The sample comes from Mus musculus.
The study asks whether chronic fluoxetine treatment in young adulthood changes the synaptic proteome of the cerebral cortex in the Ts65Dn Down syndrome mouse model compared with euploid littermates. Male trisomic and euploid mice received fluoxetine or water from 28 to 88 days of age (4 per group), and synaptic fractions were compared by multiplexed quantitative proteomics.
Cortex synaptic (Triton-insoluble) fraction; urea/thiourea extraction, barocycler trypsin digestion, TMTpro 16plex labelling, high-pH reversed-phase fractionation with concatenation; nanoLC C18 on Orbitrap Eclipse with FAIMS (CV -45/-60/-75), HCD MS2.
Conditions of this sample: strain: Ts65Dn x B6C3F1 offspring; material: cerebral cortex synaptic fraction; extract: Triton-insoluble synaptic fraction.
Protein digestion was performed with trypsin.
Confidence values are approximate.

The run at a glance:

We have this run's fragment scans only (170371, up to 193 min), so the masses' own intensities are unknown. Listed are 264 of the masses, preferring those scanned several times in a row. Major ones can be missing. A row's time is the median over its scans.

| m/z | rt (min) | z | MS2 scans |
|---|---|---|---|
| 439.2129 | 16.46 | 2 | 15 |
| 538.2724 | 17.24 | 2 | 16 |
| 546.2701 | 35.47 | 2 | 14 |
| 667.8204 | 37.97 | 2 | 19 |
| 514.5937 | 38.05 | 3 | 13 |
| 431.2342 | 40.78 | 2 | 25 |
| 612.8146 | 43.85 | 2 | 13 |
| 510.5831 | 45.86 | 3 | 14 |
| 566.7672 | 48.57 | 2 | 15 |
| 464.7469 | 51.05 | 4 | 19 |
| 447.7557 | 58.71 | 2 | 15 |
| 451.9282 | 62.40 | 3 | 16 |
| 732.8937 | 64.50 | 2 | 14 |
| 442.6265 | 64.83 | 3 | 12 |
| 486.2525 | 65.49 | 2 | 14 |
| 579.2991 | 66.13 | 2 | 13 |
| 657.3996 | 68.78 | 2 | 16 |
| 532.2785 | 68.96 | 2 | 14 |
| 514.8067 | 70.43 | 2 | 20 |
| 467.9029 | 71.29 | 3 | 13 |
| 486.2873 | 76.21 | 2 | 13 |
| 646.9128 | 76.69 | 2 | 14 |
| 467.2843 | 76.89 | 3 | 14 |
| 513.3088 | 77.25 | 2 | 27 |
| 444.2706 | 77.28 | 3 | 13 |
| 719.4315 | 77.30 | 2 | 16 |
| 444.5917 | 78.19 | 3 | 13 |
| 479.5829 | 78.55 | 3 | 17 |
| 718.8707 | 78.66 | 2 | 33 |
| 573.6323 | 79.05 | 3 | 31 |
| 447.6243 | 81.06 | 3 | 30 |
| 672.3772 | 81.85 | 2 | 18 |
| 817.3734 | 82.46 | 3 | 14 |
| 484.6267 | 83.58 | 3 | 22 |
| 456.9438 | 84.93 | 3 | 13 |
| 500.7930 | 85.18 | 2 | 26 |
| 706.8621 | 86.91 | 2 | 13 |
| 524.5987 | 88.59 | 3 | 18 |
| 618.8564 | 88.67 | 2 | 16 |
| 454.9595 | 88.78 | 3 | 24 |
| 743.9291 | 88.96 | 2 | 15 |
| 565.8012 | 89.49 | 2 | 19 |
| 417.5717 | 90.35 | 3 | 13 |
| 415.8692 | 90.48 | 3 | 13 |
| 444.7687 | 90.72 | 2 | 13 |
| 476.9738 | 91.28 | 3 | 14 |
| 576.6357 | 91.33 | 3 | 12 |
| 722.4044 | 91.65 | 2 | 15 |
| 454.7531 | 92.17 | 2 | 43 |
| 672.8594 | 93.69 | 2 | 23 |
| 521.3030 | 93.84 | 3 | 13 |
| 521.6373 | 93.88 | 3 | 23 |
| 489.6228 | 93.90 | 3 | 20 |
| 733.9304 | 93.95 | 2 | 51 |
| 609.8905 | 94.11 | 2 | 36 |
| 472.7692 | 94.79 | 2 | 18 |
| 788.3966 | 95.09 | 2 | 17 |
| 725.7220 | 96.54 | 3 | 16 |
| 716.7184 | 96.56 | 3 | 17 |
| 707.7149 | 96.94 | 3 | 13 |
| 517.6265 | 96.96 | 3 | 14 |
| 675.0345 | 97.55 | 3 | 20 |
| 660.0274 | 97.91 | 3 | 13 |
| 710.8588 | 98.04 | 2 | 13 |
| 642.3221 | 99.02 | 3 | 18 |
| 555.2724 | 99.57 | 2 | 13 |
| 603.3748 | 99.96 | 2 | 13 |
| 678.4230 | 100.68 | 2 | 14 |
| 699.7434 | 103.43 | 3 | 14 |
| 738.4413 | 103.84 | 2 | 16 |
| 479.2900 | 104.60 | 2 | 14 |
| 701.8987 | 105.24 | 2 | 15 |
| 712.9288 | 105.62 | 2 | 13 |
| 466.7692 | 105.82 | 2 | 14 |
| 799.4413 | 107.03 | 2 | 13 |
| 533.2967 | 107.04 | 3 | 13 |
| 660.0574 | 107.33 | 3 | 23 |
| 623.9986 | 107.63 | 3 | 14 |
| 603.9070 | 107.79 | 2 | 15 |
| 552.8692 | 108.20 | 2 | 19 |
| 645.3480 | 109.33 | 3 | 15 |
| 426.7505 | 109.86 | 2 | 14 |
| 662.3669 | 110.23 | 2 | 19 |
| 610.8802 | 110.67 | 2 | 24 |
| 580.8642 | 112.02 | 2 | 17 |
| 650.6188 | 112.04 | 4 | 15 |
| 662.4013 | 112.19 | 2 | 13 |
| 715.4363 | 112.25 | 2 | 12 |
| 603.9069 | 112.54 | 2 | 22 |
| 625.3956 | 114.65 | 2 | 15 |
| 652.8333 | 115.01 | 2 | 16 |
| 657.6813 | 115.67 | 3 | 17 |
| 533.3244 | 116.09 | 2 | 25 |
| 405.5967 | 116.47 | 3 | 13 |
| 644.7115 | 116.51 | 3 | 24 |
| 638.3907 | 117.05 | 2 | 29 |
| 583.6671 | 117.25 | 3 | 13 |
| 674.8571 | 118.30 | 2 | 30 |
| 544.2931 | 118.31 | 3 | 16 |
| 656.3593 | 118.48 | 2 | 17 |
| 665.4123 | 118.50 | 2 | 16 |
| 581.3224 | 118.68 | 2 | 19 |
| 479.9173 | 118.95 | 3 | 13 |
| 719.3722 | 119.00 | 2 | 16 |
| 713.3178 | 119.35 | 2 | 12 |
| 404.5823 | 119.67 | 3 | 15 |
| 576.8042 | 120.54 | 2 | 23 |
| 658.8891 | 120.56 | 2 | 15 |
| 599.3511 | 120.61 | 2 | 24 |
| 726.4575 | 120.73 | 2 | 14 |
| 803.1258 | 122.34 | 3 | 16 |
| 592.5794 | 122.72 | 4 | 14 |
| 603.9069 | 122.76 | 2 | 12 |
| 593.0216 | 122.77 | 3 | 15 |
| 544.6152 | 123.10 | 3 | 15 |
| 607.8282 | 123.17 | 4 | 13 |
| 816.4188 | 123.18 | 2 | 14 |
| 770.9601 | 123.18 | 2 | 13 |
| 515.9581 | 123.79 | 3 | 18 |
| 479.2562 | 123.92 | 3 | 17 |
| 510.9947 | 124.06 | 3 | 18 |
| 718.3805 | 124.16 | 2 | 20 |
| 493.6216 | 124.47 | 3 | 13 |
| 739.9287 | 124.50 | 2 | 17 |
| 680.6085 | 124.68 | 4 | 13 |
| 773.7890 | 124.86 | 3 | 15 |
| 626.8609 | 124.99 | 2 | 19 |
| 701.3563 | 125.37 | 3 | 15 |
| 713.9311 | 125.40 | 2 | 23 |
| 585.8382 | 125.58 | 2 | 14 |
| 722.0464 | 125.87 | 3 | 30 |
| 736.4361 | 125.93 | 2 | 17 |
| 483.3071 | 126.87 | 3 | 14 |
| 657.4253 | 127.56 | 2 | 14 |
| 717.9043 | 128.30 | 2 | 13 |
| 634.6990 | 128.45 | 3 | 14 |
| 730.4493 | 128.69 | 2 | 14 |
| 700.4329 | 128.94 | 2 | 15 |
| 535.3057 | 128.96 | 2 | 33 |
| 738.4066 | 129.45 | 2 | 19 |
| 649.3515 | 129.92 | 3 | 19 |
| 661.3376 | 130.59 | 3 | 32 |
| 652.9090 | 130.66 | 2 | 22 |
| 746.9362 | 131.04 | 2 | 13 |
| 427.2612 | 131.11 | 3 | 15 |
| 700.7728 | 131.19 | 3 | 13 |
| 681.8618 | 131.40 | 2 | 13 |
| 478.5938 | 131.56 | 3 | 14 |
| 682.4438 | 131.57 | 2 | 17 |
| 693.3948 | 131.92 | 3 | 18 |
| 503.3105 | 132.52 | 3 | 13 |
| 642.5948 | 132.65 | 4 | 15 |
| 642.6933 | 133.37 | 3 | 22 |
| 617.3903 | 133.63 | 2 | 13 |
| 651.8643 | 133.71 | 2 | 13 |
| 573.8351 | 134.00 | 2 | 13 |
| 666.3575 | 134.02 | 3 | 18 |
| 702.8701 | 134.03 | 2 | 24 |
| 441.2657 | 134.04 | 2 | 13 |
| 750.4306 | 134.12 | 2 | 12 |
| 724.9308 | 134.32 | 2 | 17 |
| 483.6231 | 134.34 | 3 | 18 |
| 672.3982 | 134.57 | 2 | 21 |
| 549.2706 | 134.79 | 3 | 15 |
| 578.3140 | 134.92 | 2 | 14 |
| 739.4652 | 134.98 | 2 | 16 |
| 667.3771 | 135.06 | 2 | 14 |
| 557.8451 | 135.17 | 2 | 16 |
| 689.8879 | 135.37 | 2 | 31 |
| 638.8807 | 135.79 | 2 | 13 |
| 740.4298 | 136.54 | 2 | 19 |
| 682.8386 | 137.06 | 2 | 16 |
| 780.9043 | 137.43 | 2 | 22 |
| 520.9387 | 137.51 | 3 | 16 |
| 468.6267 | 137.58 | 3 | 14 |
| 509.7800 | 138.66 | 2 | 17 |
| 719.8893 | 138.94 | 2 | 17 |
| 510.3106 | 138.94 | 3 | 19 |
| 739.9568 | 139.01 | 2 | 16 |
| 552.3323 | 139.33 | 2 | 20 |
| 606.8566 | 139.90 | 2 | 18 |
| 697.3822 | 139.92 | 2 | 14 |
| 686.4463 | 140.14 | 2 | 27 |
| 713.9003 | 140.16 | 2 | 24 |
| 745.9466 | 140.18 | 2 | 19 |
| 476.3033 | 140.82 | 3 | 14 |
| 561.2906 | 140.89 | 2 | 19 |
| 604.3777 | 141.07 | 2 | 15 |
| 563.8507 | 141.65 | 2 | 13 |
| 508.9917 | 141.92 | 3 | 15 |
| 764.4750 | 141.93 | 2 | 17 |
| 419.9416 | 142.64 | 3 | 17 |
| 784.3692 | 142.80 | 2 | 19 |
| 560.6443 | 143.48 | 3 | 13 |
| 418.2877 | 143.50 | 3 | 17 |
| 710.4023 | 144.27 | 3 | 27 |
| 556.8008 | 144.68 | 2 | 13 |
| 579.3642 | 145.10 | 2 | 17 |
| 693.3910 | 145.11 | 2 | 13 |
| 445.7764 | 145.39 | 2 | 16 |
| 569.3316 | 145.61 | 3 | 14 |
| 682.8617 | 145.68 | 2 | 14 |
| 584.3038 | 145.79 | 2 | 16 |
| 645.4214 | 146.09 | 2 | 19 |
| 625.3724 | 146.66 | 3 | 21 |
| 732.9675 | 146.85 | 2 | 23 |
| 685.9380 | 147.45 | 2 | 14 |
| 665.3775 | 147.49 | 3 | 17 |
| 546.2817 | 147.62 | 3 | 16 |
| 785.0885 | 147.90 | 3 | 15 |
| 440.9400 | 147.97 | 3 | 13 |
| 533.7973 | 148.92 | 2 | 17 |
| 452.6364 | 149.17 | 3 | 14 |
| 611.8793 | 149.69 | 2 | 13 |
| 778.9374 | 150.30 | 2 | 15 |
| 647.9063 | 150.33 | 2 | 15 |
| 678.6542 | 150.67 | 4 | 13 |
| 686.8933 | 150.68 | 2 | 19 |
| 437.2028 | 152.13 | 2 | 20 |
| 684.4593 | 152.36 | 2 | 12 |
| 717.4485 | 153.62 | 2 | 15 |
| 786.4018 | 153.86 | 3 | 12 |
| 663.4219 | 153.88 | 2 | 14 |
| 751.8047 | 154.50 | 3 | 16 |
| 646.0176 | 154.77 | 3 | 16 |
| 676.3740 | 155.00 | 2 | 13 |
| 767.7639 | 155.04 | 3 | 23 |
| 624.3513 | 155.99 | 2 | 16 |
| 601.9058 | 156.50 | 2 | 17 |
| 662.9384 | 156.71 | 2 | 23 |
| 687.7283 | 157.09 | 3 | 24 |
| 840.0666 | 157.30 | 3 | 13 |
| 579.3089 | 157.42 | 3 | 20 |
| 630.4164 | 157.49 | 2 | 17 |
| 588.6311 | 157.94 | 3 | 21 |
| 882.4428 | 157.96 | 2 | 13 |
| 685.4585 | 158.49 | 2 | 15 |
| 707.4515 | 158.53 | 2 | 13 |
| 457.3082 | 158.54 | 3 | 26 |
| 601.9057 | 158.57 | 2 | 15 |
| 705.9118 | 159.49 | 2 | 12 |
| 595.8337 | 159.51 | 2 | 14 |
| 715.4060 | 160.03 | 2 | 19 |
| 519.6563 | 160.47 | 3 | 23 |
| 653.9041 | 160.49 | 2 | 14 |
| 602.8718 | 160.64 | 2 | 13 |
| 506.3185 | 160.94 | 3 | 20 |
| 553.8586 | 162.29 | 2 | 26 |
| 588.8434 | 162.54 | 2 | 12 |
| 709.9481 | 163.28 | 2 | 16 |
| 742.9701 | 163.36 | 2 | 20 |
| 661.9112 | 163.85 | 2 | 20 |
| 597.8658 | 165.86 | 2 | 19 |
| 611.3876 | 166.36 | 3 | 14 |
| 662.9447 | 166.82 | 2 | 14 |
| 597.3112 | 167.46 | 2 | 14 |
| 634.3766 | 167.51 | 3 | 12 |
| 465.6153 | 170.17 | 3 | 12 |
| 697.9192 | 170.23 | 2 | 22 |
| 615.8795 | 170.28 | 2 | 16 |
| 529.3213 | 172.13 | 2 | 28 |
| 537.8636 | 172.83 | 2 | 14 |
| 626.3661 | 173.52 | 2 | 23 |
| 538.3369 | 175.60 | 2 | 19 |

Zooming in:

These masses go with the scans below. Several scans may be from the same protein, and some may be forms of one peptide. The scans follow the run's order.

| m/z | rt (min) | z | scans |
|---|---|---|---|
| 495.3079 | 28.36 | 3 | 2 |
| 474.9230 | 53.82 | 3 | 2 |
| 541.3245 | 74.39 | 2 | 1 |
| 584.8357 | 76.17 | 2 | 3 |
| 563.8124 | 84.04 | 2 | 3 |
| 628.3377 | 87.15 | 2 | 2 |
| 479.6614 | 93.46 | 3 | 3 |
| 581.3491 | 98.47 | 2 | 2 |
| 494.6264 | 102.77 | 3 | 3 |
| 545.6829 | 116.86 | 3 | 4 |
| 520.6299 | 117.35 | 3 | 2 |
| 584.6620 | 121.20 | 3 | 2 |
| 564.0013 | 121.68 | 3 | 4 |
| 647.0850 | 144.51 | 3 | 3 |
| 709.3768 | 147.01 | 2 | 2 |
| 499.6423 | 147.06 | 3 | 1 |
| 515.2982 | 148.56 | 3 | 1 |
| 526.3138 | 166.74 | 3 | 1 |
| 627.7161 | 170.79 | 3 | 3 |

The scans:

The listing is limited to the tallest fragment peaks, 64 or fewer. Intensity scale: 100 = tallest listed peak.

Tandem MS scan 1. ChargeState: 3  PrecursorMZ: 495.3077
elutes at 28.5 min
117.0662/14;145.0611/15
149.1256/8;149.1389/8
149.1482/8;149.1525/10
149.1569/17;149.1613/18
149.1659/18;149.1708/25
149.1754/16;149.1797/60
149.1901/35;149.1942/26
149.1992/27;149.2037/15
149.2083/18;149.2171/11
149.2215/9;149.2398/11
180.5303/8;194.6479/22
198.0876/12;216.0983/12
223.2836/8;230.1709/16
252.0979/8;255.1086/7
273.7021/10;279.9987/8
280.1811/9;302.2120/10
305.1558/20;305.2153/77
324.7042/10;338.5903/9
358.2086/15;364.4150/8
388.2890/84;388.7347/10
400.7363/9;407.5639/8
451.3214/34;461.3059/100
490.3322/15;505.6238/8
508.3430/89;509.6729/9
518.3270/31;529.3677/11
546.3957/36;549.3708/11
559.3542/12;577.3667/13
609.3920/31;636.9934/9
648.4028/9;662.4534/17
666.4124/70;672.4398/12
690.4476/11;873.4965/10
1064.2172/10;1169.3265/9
Peaks accounted for:
- int. GTG-H2O, 198.0876
- int. GTG, 216.0983
- b2(2+), 273.7021
- b3(2+), 302.2120
- intact tag, 305.2153
- y4-H2O(2+), 324.7042
- y5-H2O(2+), 388.7347
- y1, 451.3214
- y2-H2O, 490.3322
- y2, 508.3430
- b2-NH3, 529.3677
- b2, 546.3957
- int. K(+304.21)GS-H2O, 559.3542
- int. K(+304.21)GS, 577.3667
- y3, 609.3920
- y4-H2O, 648.4028
- a4, 662.4534
- y4, 666.4124
- b4-H2O, 672.4398
- b4, 690.4476
Shortlist:
#1 LK(+304.21)GSQGTGK(+304.21)	high
From: ATP-dependent 6-phosphofructokinase, platelet type (Pfkp, Q9WUA3)

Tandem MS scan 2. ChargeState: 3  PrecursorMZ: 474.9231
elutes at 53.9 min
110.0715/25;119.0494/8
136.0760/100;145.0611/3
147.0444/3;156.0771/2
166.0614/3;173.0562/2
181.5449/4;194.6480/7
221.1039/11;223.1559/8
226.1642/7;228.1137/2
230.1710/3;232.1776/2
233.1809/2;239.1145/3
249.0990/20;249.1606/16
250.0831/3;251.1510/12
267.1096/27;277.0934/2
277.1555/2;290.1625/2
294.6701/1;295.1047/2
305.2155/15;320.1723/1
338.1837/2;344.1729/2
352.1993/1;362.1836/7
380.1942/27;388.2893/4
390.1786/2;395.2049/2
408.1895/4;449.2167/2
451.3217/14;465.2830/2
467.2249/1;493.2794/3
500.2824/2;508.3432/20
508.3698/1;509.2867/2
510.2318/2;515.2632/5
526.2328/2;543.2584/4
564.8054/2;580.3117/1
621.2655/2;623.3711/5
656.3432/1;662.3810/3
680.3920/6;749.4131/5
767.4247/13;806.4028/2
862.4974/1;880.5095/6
Peaks accounted for:
- imm. H, 110.0715
- imm. Y, 136.0760
- int. SG, 145.0611
- int. GD, 173.0562
- int. HL-CO, 223.1559
- y1(2+), 226.1642
- int. EH-CO, 239.1145
- int. EH-H2O, 249.0990
- a2, 249.1606
- int. HL, 251.1510
- int. EH, 267.1096
- b2, 277.1555
- intact tag, 305.2155
- int. HLS-H2O, 320.1723
- int. HLS, 338.1837
- int. LEH-H2O, 362.1836
- int. LEH, 380.1942
- int. HLSG, 395.2049
- y1, 451.3217
- int. EHLS, 467.2249
- int. LEHL, 493.2794
- y7-H2O(2+), 500.2824
- y2, 508.3432
- y7(2+), 509.2867
- a4, 515.2632
- b4, 543.2584
- y8-H2O(2+), 564.8054
- y3, 623.3711
- b5, 656.3432
- y4-H2O, 662.3810
- y4, 680.3920
- y5-H2O, 749.4131
- y5, 767.4247
- y6-H2O, 862.4974
- y6, 880.5095
Shortlist:
#1 YLEHLSGDGK(+304.21)	high
From: ATP-dependent 6-phosphofructokinase, platelet type (Pfkp, Q9WUA3)

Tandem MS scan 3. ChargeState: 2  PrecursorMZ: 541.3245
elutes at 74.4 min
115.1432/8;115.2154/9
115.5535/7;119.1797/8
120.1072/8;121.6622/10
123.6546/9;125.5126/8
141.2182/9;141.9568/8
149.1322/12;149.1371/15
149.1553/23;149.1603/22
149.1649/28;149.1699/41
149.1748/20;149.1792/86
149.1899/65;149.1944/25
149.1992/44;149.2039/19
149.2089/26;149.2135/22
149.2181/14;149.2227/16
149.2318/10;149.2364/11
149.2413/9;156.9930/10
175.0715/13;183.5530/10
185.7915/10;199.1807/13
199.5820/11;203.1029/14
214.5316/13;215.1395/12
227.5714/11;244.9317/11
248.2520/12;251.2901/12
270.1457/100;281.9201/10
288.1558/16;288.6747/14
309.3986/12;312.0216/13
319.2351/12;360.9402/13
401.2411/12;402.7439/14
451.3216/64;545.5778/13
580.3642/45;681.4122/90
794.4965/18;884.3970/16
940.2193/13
Peaks accounted for:
- b2, 175.0715
- b3-H2O, 270.1457
- b3, 288.1558
- b4, 401.2411
- y1, 451.3216
- y2, 580.3642
- y3, 681.4122
- y4, 794.4965
Shortlist:
#1 SSILTEK(+304.21)	fairly high
From: E3 ubiquitin-protein ligase HUWE1 (Huwe1, Q7TMY8) (or a close relative)

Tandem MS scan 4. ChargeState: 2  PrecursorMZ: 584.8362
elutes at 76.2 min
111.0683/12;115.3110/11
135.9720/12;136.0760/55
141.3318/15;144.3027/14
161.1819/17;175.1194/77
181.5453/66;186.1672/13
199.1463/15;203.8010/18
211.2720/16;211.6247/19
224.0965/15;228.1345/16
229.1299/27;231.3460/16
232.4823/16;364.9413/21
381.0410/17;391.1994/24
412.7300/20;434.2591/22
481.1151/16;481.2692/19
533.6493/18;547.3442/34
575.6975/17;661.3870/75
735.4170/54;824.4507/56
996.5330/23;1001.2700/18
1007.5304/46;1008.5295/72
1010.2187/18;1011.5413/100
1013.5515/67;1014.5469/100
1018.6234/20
Peaks accounted for:
- imm. Y, 136.0760
- y1, 175.1194
- y2-NH3, 229.1299
- int. LNY, 391.1994
- b1, 434.2591
- b2, 547.3442
- b3, 661.3870
- y6, 735.4170
- b4, 824.4507
Shortlist:
#1 (+304.21)-ELNYVAR	low
From: Bis(5'-nucleosyl)-tetraphosphatase [asymmetrical] (Nudt2, P56380), if the peptide is right

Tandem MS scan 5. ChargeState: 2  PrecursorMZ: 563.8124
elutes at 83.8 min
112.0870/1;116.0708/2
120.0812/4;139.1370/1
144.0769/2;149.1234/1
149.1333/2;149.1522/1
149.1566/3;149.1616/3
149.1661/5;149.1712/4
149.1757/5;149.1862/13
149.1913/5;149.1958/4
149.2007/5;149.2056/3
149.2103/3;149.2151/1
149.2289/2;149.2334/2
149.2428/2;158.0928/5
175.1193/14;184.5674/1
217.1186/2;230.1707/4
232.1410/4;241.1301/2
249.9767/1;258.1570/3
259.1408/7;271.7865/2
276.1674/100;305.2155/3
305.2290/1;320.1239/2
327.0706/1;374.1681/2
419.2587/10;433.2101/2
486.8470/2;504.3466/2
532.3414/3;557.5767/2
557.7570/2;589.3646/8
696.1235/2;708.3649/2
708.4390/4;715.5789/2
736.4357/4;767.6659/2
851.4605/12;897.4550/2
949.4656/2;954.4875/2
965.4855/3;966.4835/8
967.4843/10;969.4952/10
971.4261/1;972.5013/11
Peaks accounted for:
- imm. R-NH3, 112.0870
- imm. F, 120.0812
- y1-NH3, 158.0928
- y1, 175.1193
- y2-H2O, 258.1570
- y2-NH3, 259.1408
- y2, 276.1674
- intact tag, 305.2155
- int. GFD, 320.1239
- y3-NH3, 374.1681
- b1, 419.2587
- int. LGFD, 433.2101
- a2, 504.3466
- b2, 532.3414
- b3, 589.3646
- y6, 708.3649
- a4, 708.4390
- b4, 736.4357
- b5, 851.4605
Shortlist:
#1 (+304.21)-NLGFDTR	high
From: ATP-dependent 6-phosphofructokinase, platelet type (Pfkp, Q9WUA3)

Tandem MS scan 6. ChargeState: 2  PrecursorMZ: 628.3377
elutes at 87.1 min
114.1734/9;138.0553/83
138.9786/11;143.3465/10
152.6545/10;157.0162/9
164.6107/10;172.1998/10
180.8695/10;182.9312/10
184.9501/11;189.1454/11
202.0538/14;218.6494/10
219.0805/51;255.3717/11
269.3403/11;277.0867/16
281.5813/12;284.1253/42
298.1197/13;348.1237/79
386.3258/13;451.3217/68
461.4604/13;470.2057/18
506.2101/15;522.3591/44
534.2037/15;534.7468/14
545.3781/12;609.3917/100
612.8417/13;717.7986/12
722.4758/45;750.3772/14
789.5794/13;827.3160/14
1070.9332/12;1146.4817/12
Peaks accounted for:
- b2, 219.0805
- int. M(+15.99)E, 277.0867
- b3-CH4SO, 284.1253
- b3, 348.1237
- y1, 451.3217
- b4-CH4SO, 470.2057
- a4, 506.2101
- y2, 522.3591
- b4, 534.2037
- y3, 609.3917
- y4, 722.4758
Shortlist:
#1 AM(+15.99)EWISAK(+304.21)	high
From: ATP-dependent 6-phosphofructokinase, platelet type (Pfkp, Q9WUA3)

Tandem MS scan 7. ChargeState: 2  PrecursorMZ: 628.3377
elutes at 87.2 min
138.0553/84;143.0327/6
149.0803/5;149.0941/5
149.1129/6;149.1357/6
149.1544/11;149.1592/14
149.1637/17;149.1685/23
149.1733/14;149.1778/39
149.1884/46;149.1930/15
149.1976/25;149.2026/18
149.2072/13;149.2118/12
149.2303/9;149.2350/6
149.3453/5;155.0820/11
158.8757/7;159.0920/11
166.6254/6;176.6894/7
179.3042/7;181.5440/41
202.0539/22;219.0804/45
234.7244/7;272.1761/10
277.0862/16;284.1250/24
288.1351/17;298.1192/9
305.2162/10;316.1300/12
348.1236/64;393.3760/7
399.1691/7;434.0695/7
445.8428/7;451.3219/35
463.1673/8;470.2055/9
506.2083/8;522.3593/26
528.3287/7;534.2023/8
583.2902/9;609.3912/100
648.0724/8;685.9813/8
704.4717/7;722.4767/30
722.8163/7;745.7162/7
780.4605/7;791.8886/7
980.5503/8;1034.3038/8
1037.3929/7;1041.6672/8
Same precursor as scan 6 and at about the same time. Shared peaks include that scan's b2, b3, b4, y1, y2, y3 and y4.
Peaks accounted for:
- b2-CH4SO, 155.0820
- imm. W, 159.0920
- b2, 219.0804
- b3-CH4SO, 284.1250
- intact tag, 305.2162
- b3, 348.1236
- y1, 451.3219
- int. M(+15.99)EW, 463.1673
- b4-CH4SO, 470.2055
- a4, 506.2083
- y2, 522.3593
- b4, 534.2023
- b5-CH4SO, 583.2902
- y3, 609.3912
- y4-H2O, 704.4717
- y4, 722.4767
Shortlist:
#1 AM(+15.99)EWISAK(+304.21)	high
From: ATP-dependent 6-phosphofructokinase, platelet type (Pfkp, Q9WUA3)

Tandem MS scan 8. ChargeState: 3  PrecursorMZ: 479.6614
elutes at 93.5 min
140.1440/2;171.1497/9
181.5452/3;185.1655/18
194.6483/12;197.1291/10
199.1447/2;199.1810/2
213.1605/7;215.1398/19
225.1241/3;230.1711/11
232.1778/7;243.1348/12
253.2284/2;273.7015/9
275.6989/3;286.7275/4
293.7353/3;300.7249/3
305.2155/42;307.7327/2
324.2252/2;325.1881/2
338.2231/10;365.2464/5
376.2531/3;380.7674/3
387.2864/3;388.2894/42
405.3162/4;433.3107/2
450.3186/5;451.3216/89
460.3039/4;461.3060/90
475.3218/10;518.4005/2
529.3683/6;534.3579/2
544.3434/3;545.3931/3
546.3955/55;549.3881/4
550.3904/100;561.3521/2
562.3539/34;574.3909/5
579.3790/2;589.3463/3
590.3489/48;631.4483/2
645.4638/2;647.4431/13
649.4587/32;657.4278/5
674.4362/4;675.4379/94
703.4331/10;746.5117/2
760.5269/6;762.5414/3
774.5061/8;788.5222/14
Peaks accounted for:
- int. VV-CO, 171.1497
- int. LV-CO, 185.1655
- int. VV, 199.1447
- int. LV, 213.1605
- int. EL-CO, 215.1398
- int. EL-H2O, 225.1241
- int. EL, 243.1348
- b2(2+), 273.7015
- y2(2+), 275.6989
- intact tag, 305.2155
- b3(2+), 338.2231
- y1-H2O, 433.3107
- y1, 451.3216
- a2, 518.4005
- b2-NH3, 529.3683
- int. K(+304.21)E-CO, 534.3579
- int. K(+304.21)E-H2O, 544.3434
- b2, 546.3955
- y2, 550.3904
- int. K(+304.21)E, 562.3539
- y3-H2O, 631.4483
- a3, 647.4431
- y3, 649.4587
- b3-H2O, 657.4278
- b3, 675.4379
- a4, 760.5269
- y4, 762.5414
- int. K(+304.21)ELV, 774.5061
- b4, 788.5222
Shortlist:
#1 IK(+304.21)ELVVK(+304.21)	fairly high
From: ATP-dependent 6-phosphofructokinase, platelet type (Pfkp, Q9WUA3)

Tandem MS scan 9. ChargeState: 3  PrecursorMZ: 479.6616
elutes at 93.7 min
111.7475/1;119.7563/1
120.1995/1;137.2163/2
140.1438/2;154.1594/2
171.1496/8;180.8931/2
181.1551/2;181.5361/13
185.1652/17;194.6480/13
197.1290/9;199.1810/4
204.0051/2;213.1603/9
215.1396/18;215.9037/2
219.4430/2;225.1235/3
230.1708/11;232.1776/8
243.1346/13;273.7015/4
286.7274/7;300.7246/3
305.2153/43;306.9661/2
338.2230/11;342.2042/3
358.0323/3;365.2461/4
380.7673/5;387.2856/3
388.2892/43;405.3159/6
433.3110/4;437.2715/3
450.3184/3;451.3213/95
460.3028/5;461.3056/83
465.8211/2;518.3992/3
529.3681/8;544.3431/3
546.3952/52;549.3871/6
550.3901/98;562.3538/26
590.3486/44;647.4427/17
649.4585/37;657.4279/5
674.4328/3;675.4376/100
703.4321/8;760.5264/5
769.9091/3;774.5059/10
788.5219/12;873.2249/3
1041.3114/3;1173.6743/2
Same precursor as scan 8 and at about the same time. Shared peaks include that scan's b2, b2(2+), b3, b3(2+), b4, y1, y2 and y3.
Peaks accounted for:
- int. LV-CO, 185.1652
- int. LV, 213.1603
- int. EL-CO, 215.1396
- int. EL-H2O, 225.1235
- int. EL, 243.1346
- b2(2+), 273.7015
- intact tag, 305.2153
- b3(2+), 338.2230
- int. ELV, 342.2042
- y1-H2O, 433.3110
- y1, 451.3213
- a2, 518.3992
- b2-NH3, 529.3681
- int. K(+304.21)E-H2O, 544.3431
- b2, 546.3952
- y2, 550.3901
- int. K(+304.21)E, 562.3538
- a3, 647.4427
- y3, 649.4585
- b3-H2O, 657.4279
- b3, 675.4376
- a4, 760.5264
- int. K(+304.21)ELV, 774.5059
- b4, 788.5219
Shortlist:
#1 IK(+304.21)ELVVK(+304.21)	fairly high
From: ATP-dependent 6-phosphofructokinase, platelet type (Pfkp, Q9WUA3)

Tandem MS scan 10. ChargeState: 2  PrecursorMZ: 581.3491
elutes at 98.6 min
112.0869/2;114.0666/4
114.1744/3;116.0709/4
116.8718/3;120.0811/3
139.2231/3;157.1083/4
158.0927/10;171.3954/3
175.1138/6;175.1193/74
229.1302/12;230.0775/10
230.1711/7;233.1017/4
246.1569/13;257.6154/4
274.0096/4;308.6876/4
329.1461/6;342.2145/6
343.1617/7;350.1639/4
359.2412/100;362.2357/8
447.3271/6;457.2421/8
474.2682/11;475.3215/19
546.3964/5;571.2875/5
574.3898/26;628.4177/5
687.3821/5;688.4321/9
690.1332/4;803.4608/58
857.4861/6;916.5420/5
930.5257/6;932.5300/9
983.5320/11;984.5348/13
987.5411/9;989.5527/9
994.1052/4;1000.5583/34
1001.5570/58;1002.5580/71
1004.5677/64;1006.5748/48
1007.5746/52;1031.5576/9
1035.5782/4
Peaks accounted for:
- imm. R-NH3, 112.0869
- y1-H2O, 157.1083
- y1-NH3, 158.0927
- y1, 175.1193
- y2-NH3, 229.1302
- int. ND, 230.0775
- y2, 246.1569
- int. VND, 329.1461
- y3-NH3, 342.2145
- int. NDL, 343.1617
- y3, 359.2412
- b1, 362.2357
- a2, 447.3271
- y4-NH3, 457.2421
- y4, 474.2682
- b2, 475.3215
- a3, 546.3964
- y5-NH3, 571.2875
- b3, 574.3898
- y6, 687.3821
- b4, 688.4321
- b5, 803.4608
- b6, 916.5420
Shortlist:
#1 (+304.21)-GLVNDLAR	high
From: E3 ubiquitin-protein ligase HUWE1 (Huwe1, Q7TMY8)

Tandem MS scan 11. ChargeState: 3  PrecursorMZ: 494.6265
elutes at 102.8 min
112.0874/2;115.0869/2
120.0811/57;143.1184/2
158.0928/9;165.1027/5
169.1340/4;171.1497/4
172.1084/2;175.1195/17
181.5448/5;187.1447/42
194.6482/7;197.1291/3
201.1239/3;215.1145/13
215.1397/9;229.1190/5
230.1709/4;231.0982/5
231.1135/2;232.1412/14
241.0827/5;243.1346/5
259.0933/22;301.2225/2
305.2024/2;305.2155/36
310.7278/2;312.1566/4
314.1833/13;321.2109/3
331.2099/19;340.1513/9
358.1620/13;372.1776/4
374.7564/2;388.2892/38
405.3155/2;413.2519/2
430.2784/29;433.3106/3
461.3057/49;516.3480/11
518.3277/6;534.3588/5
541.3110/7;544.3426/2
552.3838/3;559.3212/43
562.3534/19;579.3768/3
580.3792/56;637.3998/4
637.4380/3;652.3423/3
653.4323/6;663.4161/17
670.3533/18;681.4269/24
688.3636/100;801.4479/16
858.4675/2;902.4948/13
Peaks accounted for:
- imm. R-NH3, 112.0874
- imm. F, 120.0811
- y1-NH3, 158.0928
- y1, 175.1195
- int. TI-CO, 187.1447
- int. TI-H2O, 197.1291
- int. EV-CO, 201.1239
- y2-NH3, 215.1145
- int. TI, 215.1397
- int. EV, 229.1190
- int. EE-CO, 231.0982
- y2, 232.1412
- int. EE-H2O, 241.0827
- int. IE, 243.1346
- int. EE, 259.0933
- intact tag, 305.2155
- y3-NH3, 314.1833
- y3, 331.2099
- int. EEV-H2O, 340.1513
- int. EEV, 358.1620
- int. IEE, 372.1776
- y4-NH3, 413.2519
- y4, 430.2784
- int. K(+304.21)T-H2O, 516.3480
- int. K(+304.21)T, 534.3588
- y5-H2O, 541.3110
- a2, 552.3838
- y5, 559.3212
- b2, 580.3792
- a3, 653.4323
- b3-H2O, 663.4161
- y6-H2O, 670.3533
- b3, 681.4269
- y6, 688.3636
- y7, 801.4479
- y8, 902.4948
Shortlist:
#1 FK(+304.21)TIEEVVGR	high
From: Aldehyde dehydrogenase, mitochondrial (Aldh2, P47738)

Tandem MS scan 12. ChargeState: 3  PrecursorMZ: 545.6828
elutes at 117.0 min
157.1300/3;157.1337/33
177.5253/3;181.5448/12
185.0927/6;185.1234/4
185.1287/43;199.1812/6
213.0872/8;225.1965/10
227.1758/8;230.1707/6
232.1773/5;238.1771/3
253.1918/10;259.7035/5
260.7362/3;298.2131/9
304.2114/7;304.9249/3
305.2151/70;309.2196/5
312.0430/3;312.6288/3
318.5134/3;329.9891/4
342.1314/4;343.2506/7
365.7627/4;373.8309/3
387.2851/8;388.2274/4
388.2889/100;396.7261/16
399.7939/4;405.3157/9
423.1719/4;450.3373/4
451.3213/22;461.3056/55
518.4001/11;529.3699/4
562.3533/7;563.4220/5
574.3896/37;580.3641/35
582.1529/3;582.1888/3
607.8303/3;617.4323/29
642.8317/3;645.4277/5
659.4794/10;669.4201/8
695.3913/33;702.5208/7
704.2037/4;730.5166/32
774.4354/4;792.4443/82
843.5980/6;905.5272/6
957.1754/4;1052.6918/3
Peaks accounted for:
- a2, 157.1337
- b2, 185.1287
- b3, 298.2131
- intact tag, 305.2151
- int. PDE, 342.1314
- b4(2+), 365.7627
- y4(2+), 396.7261
- y1, 451.3213
- y2-H2O, 562.3533
- y2, 580.3641
- int. AIK(+304.21), 617.4323
- int. IK(+304.21)L, 659.4794
- y6(2+), 669.4201
- y3, 695.3913
- a4, 702.5208
- b4, 730.5166
- y4-H2O, 774.4354
- y4, 792.4443
- b5, 843.5980
- y5, 905.5272
Shortlist:
#1 LAIK(+304.21)LPDEK(+304.21)	high
From: ATP-dependent 6-phosphofructokinase, platelet type (Pfkp, Q9WUA3)

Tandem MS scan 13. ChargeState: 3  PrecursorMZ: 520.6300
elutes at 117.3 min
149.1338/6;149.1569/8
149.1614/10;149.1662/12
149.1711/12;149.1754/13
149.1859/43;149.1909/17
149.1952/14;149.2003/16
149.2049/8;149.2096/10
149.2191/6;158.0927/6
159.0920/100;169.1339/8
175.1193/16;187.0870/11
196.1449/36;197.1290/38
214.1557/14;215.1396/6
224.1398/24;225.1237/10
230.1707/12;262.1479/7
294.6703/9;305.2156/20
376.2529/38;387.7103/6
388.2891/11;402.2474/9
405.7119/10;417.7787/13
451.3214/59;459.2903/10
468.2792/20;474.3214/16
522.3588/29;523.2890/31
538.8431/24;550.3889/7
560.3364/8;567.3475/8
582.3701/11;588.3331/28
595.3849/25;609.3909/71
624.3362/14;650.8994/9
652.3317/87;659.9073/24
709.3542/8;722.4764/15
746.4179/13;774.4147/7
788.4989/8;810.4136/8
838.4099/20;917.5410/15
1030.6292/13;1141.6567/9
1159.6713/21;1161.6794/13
Compared with scan 6, this peptide measures about 304.21 Da heavier. Recurring here: that scan's y1, y2, y3 and y4. Moved by the same mass: that scan's b2 to 523.2890, b3 to 652.3317, b4 to 838.4099.
Peaks accounted for:
- imm. W, 159.0920
- intact tag, 305.2156
- b1, 376.2529
- y1, 451.3214
- b2-CH4SO, 459.2903
- y2, 522.3588
- b2, 523.2890
- b3-CH4SO, 588.3331
- y3, 609.3909
- a3, 624.3362
- b3, 652.3317
- y4, 722.4764
- b4-CH4SO, 774.4147
- a4, 810.4136
- b4, 838.4099
Shortlist:
#1 (+304.21)-AM(+15.99)EWISAK(+304.21)	high
From: ATP-dependent 6-phosphofructokinase, platelet type (Pfkp, Q9WUA3)

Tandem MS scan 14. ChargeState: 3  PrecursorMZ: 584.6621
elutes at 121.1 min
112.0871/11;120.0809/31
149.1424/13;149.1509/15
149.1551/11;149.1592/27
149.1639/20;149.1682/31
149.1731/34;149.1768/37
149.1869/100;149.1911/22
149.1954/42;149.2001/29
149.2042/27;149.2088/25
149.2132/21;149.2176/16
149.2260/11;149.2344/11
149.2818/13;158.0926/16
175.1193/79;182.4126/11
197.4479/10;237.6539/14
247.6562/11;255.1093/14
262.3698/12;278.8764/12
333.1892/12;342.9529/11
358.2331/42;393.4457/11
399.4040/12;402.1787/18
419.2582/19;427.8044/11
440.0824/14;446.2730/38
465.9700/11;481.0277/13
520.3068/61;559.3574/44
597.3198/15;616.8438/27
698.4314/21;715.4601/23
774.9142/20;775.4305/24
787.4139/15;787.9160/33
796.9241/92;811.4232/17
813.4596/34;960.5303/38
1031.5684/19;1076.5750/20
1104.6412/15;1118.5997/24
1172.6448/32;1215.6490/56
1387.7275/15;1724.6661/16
Peaks accounted for:
- imm. R-NH3, 112.0871
- imm. F, 120.0809
- y1-NH3, 158.0926
- y1, 175.1193
- y3, 333.1892
- y6(2+), 358.2331
- b2, 419.2582
- y4, 446.2730
- b3, 520.3068
- y5, 559.3574
- b9(2+), 597.3198
- y11(2+), 616.8438
- y6-NH3, 698.4314
- y6, 715.4601
- b6, 775.4305
- y7-NH3, 813.4596
- y8-NH3, 960.5303
- y9-NH3, 1031.5684
- y10-NH3, 1118.5997
- y11-NH3, 1215.6490
Shortlist:
#1 (+304.21)-GGTPSAFDRILASR	high
From: ATP-dependent 6-phosphofructokinase, platelet type (Pfkp, Q9WUA3)

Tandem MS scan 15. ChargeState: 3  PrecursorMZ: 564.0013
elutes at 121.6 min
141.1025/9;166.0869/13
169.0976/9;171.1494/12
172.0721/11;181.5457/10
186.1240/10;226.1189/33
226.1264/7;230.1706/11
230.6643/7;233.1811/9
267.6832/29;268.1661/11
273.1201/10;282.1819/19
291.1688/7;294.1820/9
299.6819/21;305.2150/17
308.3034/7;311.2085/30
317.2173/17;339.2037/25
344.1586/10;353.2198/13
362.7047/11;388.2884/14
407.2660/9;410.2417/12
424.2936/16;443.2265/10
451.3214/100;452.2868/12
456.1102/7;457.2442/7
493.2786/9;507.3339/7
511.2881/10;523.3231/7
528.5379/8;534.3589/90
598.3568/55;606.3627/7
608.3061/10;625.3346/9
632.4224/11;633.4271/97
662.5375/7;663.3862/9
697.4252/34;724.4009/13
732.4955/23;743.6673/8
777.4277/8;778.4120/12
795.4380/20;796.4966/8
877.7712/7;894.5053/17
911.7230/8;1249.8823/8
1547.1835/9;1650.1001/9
Peaks accounted for:
- int. GPA, 226.1189
- y2-CH4SO(2+), 267.6832
- b3, 268.1661
- int. TGN, 273.1201
- int. PAL, 282.1819
- y2-NH3(2+), 291.1688
- y2(2+), 299.6819
- intact tag, 305.2150
- a4, 311.2085
- b4, 339.2037
- int. ATGN, 344.1586
- int. PALA, 353.2198
- a5, 424.2936
- y1, 451.3214
- b5, 452.2868
- int. PALATG, 511.2881
- b6, 523.3231
- y2-CH4SO, 534.3589
- y2, 598.3568
- b7-H2O, 606.3627
- y3-CH4SO, 633.4271
- b8-H2O, 663.3862
- y3, 697.4252
- y4-CH4SO, 732.4955
- b9-H2O, 777.4277
- b9-NH3, 778.4120
- b9, 795.4380
- y4, 796.4966
- b10, 894.5053
Shortlist:
#1 LGPALATGNVVVM(+15.99)K(+304.21)	high
From: Aldehyde dehydrogenase, mitochondrial (Aldh2, P47738)

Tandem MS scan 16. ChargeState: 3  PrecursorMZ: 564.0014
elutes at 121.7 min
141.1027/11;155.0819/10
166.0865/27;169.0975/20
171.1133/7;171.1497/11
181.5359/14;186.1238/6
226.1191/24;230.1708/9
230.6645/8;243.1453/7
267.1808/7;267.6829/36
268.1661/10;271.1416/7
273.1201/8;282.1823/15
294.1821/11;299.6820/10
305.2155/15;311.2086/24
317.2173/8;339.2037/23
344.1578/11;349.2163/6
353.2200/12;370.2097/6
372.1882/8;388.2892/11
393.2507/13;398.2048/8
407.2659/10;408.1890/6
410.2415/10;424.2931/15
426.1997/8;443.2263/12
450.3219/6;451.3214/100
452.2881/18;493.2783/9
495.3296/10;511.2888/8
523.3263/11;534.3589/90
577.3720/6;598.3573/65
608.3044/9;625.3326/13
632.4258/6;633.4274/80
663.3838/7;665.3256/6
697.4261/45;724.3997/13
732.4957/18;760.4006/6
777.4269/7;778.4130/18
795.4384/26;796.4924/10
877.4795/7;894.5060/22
Same precursor as scan 15 and at about the same time. Shared peaks include scan 15's b6, b9, b10, y1, y2, y2(2+), y3 and y4.
Peaks accounted for:
- b2, 171.1133
- int. GPA, 226.1191
- y2-CH4SO(2+), 267.6829
- b3, 268.1661
- int. GNV, 271.1416
- int. TGN, 273.1201
- int. PAL, 282.1823
- y2(2+), 299.6820
- intact tag, 305.2155
- a4, 311.2086
- y3-CH4SO(2+), 317.2173
- b4, 339.2037
- int. ATGN, 344.1578
- y3(2+), 349.2163
- int. PALA, 353.2200
- int. GNVV, 370.2097
- int. TGNV, 372.1882
- a5, 424.2931
- y1, 451.3214
- b5, 452.2881
- a6, 495.3296
- int. PALATG, 511.2888
- b6, 523.3263
- y2-CH4SO, 534.3589
- y2, 598.3573
- y3-CH4SO, 633.4274
- b8-H2O, 663.3838
- y3, 697.4261
- y4-CH4SO, 732.4957
- b9-H2O, 777.4269
- b9-NH3, 778.4130
- b9, 795.4384
- y4, 796.4924
- b10-NH3, 877.4795
- b10, 894.5060
Shortlist:
#1 LGPALATGNVVVM(+15.99)K(+304.21)	high
From: Aldehyde dehydrogenase, mitochondrial (Aldh2, P47738)

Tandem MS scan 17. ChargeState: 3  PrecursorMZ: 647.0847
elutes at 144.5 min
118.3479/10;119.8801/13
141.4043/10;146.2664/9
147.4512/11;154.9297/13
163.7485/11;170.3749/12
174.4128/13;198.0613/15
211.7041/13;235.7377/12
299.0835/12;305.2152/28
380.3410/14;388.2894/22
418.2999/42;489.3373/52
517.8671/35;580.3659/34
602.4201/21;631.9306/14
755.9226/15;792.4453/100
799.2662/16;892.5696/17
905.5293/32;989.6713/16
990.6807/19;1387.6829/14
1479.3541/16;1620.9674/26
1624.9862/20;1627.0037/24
Compared with scan 12, this peptide measures about 304.21 Da heavier. The peaks in common include that scan's y2, y4 and y5. Shifted by that mass, divided by the ion's charge: scan 12's b2 to 489.3373, b3 to 602.4201, b4(2+) to 517.8671.
Peaks accounted for:
- intact tag, 305.2152
- b1, 418.2999
- b2, 489.3373
- b4(2+), 517.8671
- y2, 580.3659
- b3, 602.4201
- y4, 792.4453
- y5, 905.5293
Shortlist:
#1 (+304.21)-LAIK(+304.21)LPDEK(+304.21)	high
From: ATP-dependent 6-phosphofructokinase, platelet type (Pfkp, Q9WUA3)

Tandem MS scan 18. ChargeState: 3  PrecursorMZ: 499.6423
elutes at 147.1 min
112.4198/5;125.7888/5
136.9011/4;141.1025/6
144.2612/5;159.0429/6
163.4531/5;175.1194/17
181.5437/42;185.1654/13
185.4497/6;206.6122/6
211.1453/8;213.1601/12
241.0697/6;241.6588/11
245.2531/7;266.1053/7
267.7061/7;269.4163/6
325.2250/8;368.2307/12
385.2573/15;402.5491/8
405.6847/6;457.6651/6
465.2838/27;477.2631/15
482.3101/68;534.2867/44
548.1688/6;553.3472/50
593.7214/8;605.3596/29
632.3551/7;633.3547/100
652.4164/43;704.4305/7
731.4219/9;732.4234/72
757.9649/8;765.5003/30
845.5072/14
Peaks accounted for:
- y1, 175.1194
- int. VL-CO, 185.1654
- int. PL, 211.1453
- int. VL, 213.1601
- y4(2+), 241.6588
- y3-NH3, 368.2307
- y3, 385.2573
- y4-NH3, 465.2838
- b2, 477.2631
- y4, 482.3101
- b3, 534.2867
- y5, 553.3472
- a4, 605.3596
- b4, 633.3547
- y6, 652.4164
- a5, 704.4305
- b5, 732.4234
- y7, 765.5003
- b6, 845.5072
Shortlist:
#1 (+304.21)-GDGVVLVAPPLR	high
From: U6 snRNA-associated Sm-like protein LSm3 (Lsm3, P62311)

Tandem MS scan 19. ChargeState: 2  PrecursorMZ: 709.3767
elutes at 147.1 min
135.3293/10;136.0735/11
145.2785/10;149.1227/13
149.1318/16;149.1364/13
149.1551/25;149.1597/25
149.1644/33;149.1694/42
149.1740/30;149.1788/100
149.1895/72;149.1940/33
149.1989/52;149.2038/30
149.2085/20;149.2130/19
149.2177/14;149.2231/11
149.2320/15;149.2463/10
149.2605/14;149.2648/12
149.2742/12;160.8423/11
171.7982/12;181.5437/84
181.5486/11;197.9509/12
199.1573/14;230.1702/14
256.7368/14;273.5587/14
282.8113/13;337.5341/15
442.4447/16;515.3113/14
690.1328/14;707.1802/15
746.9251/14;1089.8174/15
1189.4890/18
Peaks accounted for:
- y4, 515.3113
Shortlist:
#1 (+304.21)-SHTSEGPRSR	low
From: Protein NDRG1 (Ndrg1, Q62433), if the peptide is right

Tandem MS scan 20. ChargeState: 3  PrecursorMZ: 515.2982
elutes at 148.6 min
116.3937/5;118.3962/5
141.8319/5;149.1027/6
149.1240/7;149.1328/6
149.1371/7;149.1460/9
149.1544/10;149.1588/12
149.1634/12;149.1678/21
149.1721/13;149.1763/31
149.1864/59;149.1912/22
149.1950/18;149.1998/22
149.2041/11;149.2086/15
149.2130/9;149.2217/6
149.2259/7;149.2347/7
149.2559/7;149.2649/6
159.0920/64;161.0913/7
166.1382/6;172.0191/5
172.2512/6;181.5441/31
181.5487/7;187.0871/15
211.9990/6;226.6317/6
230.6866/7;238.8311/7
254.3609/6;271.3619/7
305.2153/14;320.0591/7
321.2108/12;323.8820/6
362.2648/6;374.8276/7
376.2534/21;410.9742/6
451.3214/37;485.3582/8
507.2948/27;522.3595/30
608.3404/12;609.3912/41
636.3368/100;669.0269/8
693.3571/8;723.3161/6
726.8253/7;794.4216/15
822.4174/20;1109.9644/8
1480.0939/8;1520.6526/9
Against scan 13, the neutral mass is about 16.00 Da lighter. The peaks in common include scan 13's b1, y1, y2 and y3. Shifted by that mass: scan 13's b2 to 507.2948, b3 to 636.3368, b4 to 822.4174.
Peaks accounted for:
- imm. W, 159.0920
- intact tag, 305.2153
- b1, 376.2534
- y1, 451.3214
- b2, 507.2948
- y2, 522.3595
- a3, 608.3404
- y3, 609.3912
- b3, 636.3368
- a4, 794.4216
- b4, 822.4174
Shortlist:
#1 (+304.21)-AMEWISAK(+304.21)	high
From: ATP-dependent 6-phosphofructokinase, platelet type (Pfkp, Q9WUA3)

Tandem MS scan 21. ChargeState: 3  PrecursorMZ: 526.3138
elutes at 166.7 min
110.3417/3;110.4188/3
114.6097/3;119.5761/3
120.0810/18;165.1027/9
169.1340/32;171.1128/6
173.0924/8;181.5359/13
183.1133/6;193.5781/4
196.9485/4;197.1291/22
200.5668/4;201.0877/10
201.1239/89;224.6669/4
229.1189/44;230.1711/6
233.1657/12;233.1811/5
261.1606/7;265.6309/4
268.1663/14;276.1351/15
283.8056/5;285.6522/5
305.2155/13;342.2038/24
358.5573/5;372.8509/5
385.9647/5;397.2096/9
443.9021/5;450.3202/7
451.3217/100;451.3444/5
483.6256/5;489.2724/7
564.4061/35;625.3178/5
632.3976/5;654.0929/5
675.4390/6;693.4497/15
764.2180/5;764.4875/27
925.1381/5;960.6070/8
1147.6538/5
Peaks accounted for:
- imm. F, 120.0810
- int. PV-CO, 169.1340
- int. VA, 171.1128
- int. AE-CO, 173.0924
- int. PV, 197.1291
- int. AE, 201.0877
- a2, 201.1239
- b2, 229.1189
- int. LF-CO, 233.1657
- int. LF, 261.1606
- int. PVA, 268.1663
- int. FQ, 276.1351
- intact tag, 305.2155
- b3, 342.2038
- int. PVAE, 397.2096
- y1, 451.3217
- b4, 489.2724
- y2, 564.4061
- y3-H2O, 675.4390
- y3, 693.4497
- y4, 764.4875
- y6, 960.6070
Shortlist:
#1 DLLFQPVAELK(+304.21)	high
From: ATP-dependent 6-phosphofructokinase, platelet type (Pfkp, Q9WUA3)

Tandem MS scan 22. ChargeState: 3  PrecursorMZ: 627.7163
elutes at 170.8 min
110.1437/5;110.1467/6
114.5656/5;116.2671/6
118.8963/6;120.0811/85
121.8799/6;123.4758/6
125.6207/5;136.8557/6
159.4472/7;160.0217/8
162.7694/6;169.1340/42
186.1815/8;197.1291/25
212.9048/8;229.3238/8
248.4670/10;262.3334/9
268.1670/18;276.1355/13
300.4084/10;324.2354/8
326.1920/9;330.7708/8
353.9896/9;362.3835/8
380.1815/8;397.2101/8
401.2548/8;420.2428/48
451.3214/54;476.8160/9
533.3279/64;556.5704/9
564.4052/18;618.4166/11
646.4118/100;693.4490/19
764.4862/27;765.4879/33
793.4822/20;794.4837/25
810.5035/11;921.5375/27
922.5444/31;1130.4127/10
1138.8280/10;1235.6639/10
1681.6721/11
Relative to scan 21, the neutral mass is about 304.21 Da heavier. The peaks in common include scan 21's y1, y2, y3 and y4. Shifted by that mass: that scan's b2 to 533.3279, b3 to 646.4118, b4 to 793.4822.
Peaks accounted for:
- imm. F, 120.0811
- int. PV-CO, 169.1340
- int. PV, 197.1291
- int. PVA, 268.1670
- int. FQ, 276.1355
- int. PVAE, 397.2101
- b1, 420.2428
- y1, 451.3214
- b2, 533.3279
- y2, 564.4052
- a3, 618.4166
- b3, 646.4118
- y3, 693.4490
- y4, 764.4862
- a4, 765.4879
- b4, 793.4822
- b5, 921.5375
- b5 13C, 922.5444
Shortlist:
#1 (+304.21)-DLLFQPVAELK(+304.21)	high
From: ATP-dependent 6-phosphofructokinase, platelet type (Pfkp, Q9WUA3)

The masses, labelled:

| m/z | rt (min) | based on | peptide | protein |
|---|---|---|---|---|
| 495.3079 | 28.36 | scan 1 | LK(+304.21)GSQGTGK(+304.21) | Pfkp |
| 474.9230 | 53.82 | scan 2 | YLEHLSGDGK(+304.21) | Pfkp |
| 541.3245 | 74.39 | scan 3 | SSILTEK(+304.21) | Huwe1 (or a close relative) |
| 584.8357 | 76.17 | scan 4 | (+304.21)-ELNYVAR (uncertain) | Nudt2, if the peptide is right |
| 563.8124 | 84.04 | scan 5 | (+304.21)-NLGFDTR | Pfkp |
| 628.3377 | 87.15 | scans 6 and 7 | AM(+15.99)EWISAK(+304.21) | Pfkp |
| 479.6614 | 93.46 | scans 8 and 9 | IK(+304.21)ELVVK(+304.21) | Pfkp |
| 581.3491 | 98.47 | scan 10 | (+304.21)-GLVNDLAR | Huwe1 |
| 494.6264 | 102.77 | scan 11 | FK(+304.21)TIEEVVGR | Aldh2 |
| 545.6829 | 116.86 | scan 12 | LAIK(+304.21)LPDEK(+304.21) | Pfkp |
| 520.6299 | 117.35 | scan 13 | (+304.21)-AM(+15.99)EWISAK(+304.21) | Pfkp |
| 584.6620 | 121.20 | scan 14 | (+304.21)-GGTPSAFDRILASR | Pfkp |
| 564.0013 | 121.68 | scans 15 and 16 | LGPALATGNVVVM(+15.99)K(+304.21) | Aldh2 |
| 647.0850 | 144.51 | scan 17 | (+304.21)-LAIK(+304.21)LPDEK(+304.21) | Pfkp |
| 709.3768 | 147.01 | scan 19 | (+304.21)-SHTSEGPRSR (uncertain) | Ndrg1, if the peptide is right |
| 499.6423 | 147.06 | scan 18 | (+304.21)-GDGVVLVAPPLR | Lsm3 |
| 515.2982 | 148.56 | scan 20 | (+304.21)-AMEWISAK(+304.21) | Pfkp |
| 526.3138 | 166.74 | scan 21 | DLLFQPVAELK(+304.21) | Pfkp |
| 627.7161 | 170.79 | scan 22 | (+304.21)-DLLFQPVAELK(+304.21) | Pfkp |

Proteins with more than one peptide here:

- Scans 1, 2, 5, 6, 7, 8, 9, 12, 13, 14, 17, 20, 21 and 22: 8 peptides of ATP-dependent 6-phosphofructokinase, platelet type (Pfkp, Q9WUA3). These scans cover residues 15-24, 287-300, 310-323, 396-404, 692-708 and 725-735 of its 784 residues.
- Scans 3 and 10: 2 peptides of E3 ubiquitin-protein ligase HUWE1 (Huwe1, Q7TMY8). These scans cover residues 2220-2227 and 3447-3453 of its 4377 residues. 1 of the peptides could also come from a close relative.
- Scans 11, 15 and 16: 2 peptides of Aldehyde dehydrogenase, mitochondrial (Aldh2, P47738). These scans cover residues 198-211 and 429-438 of its 519 residues.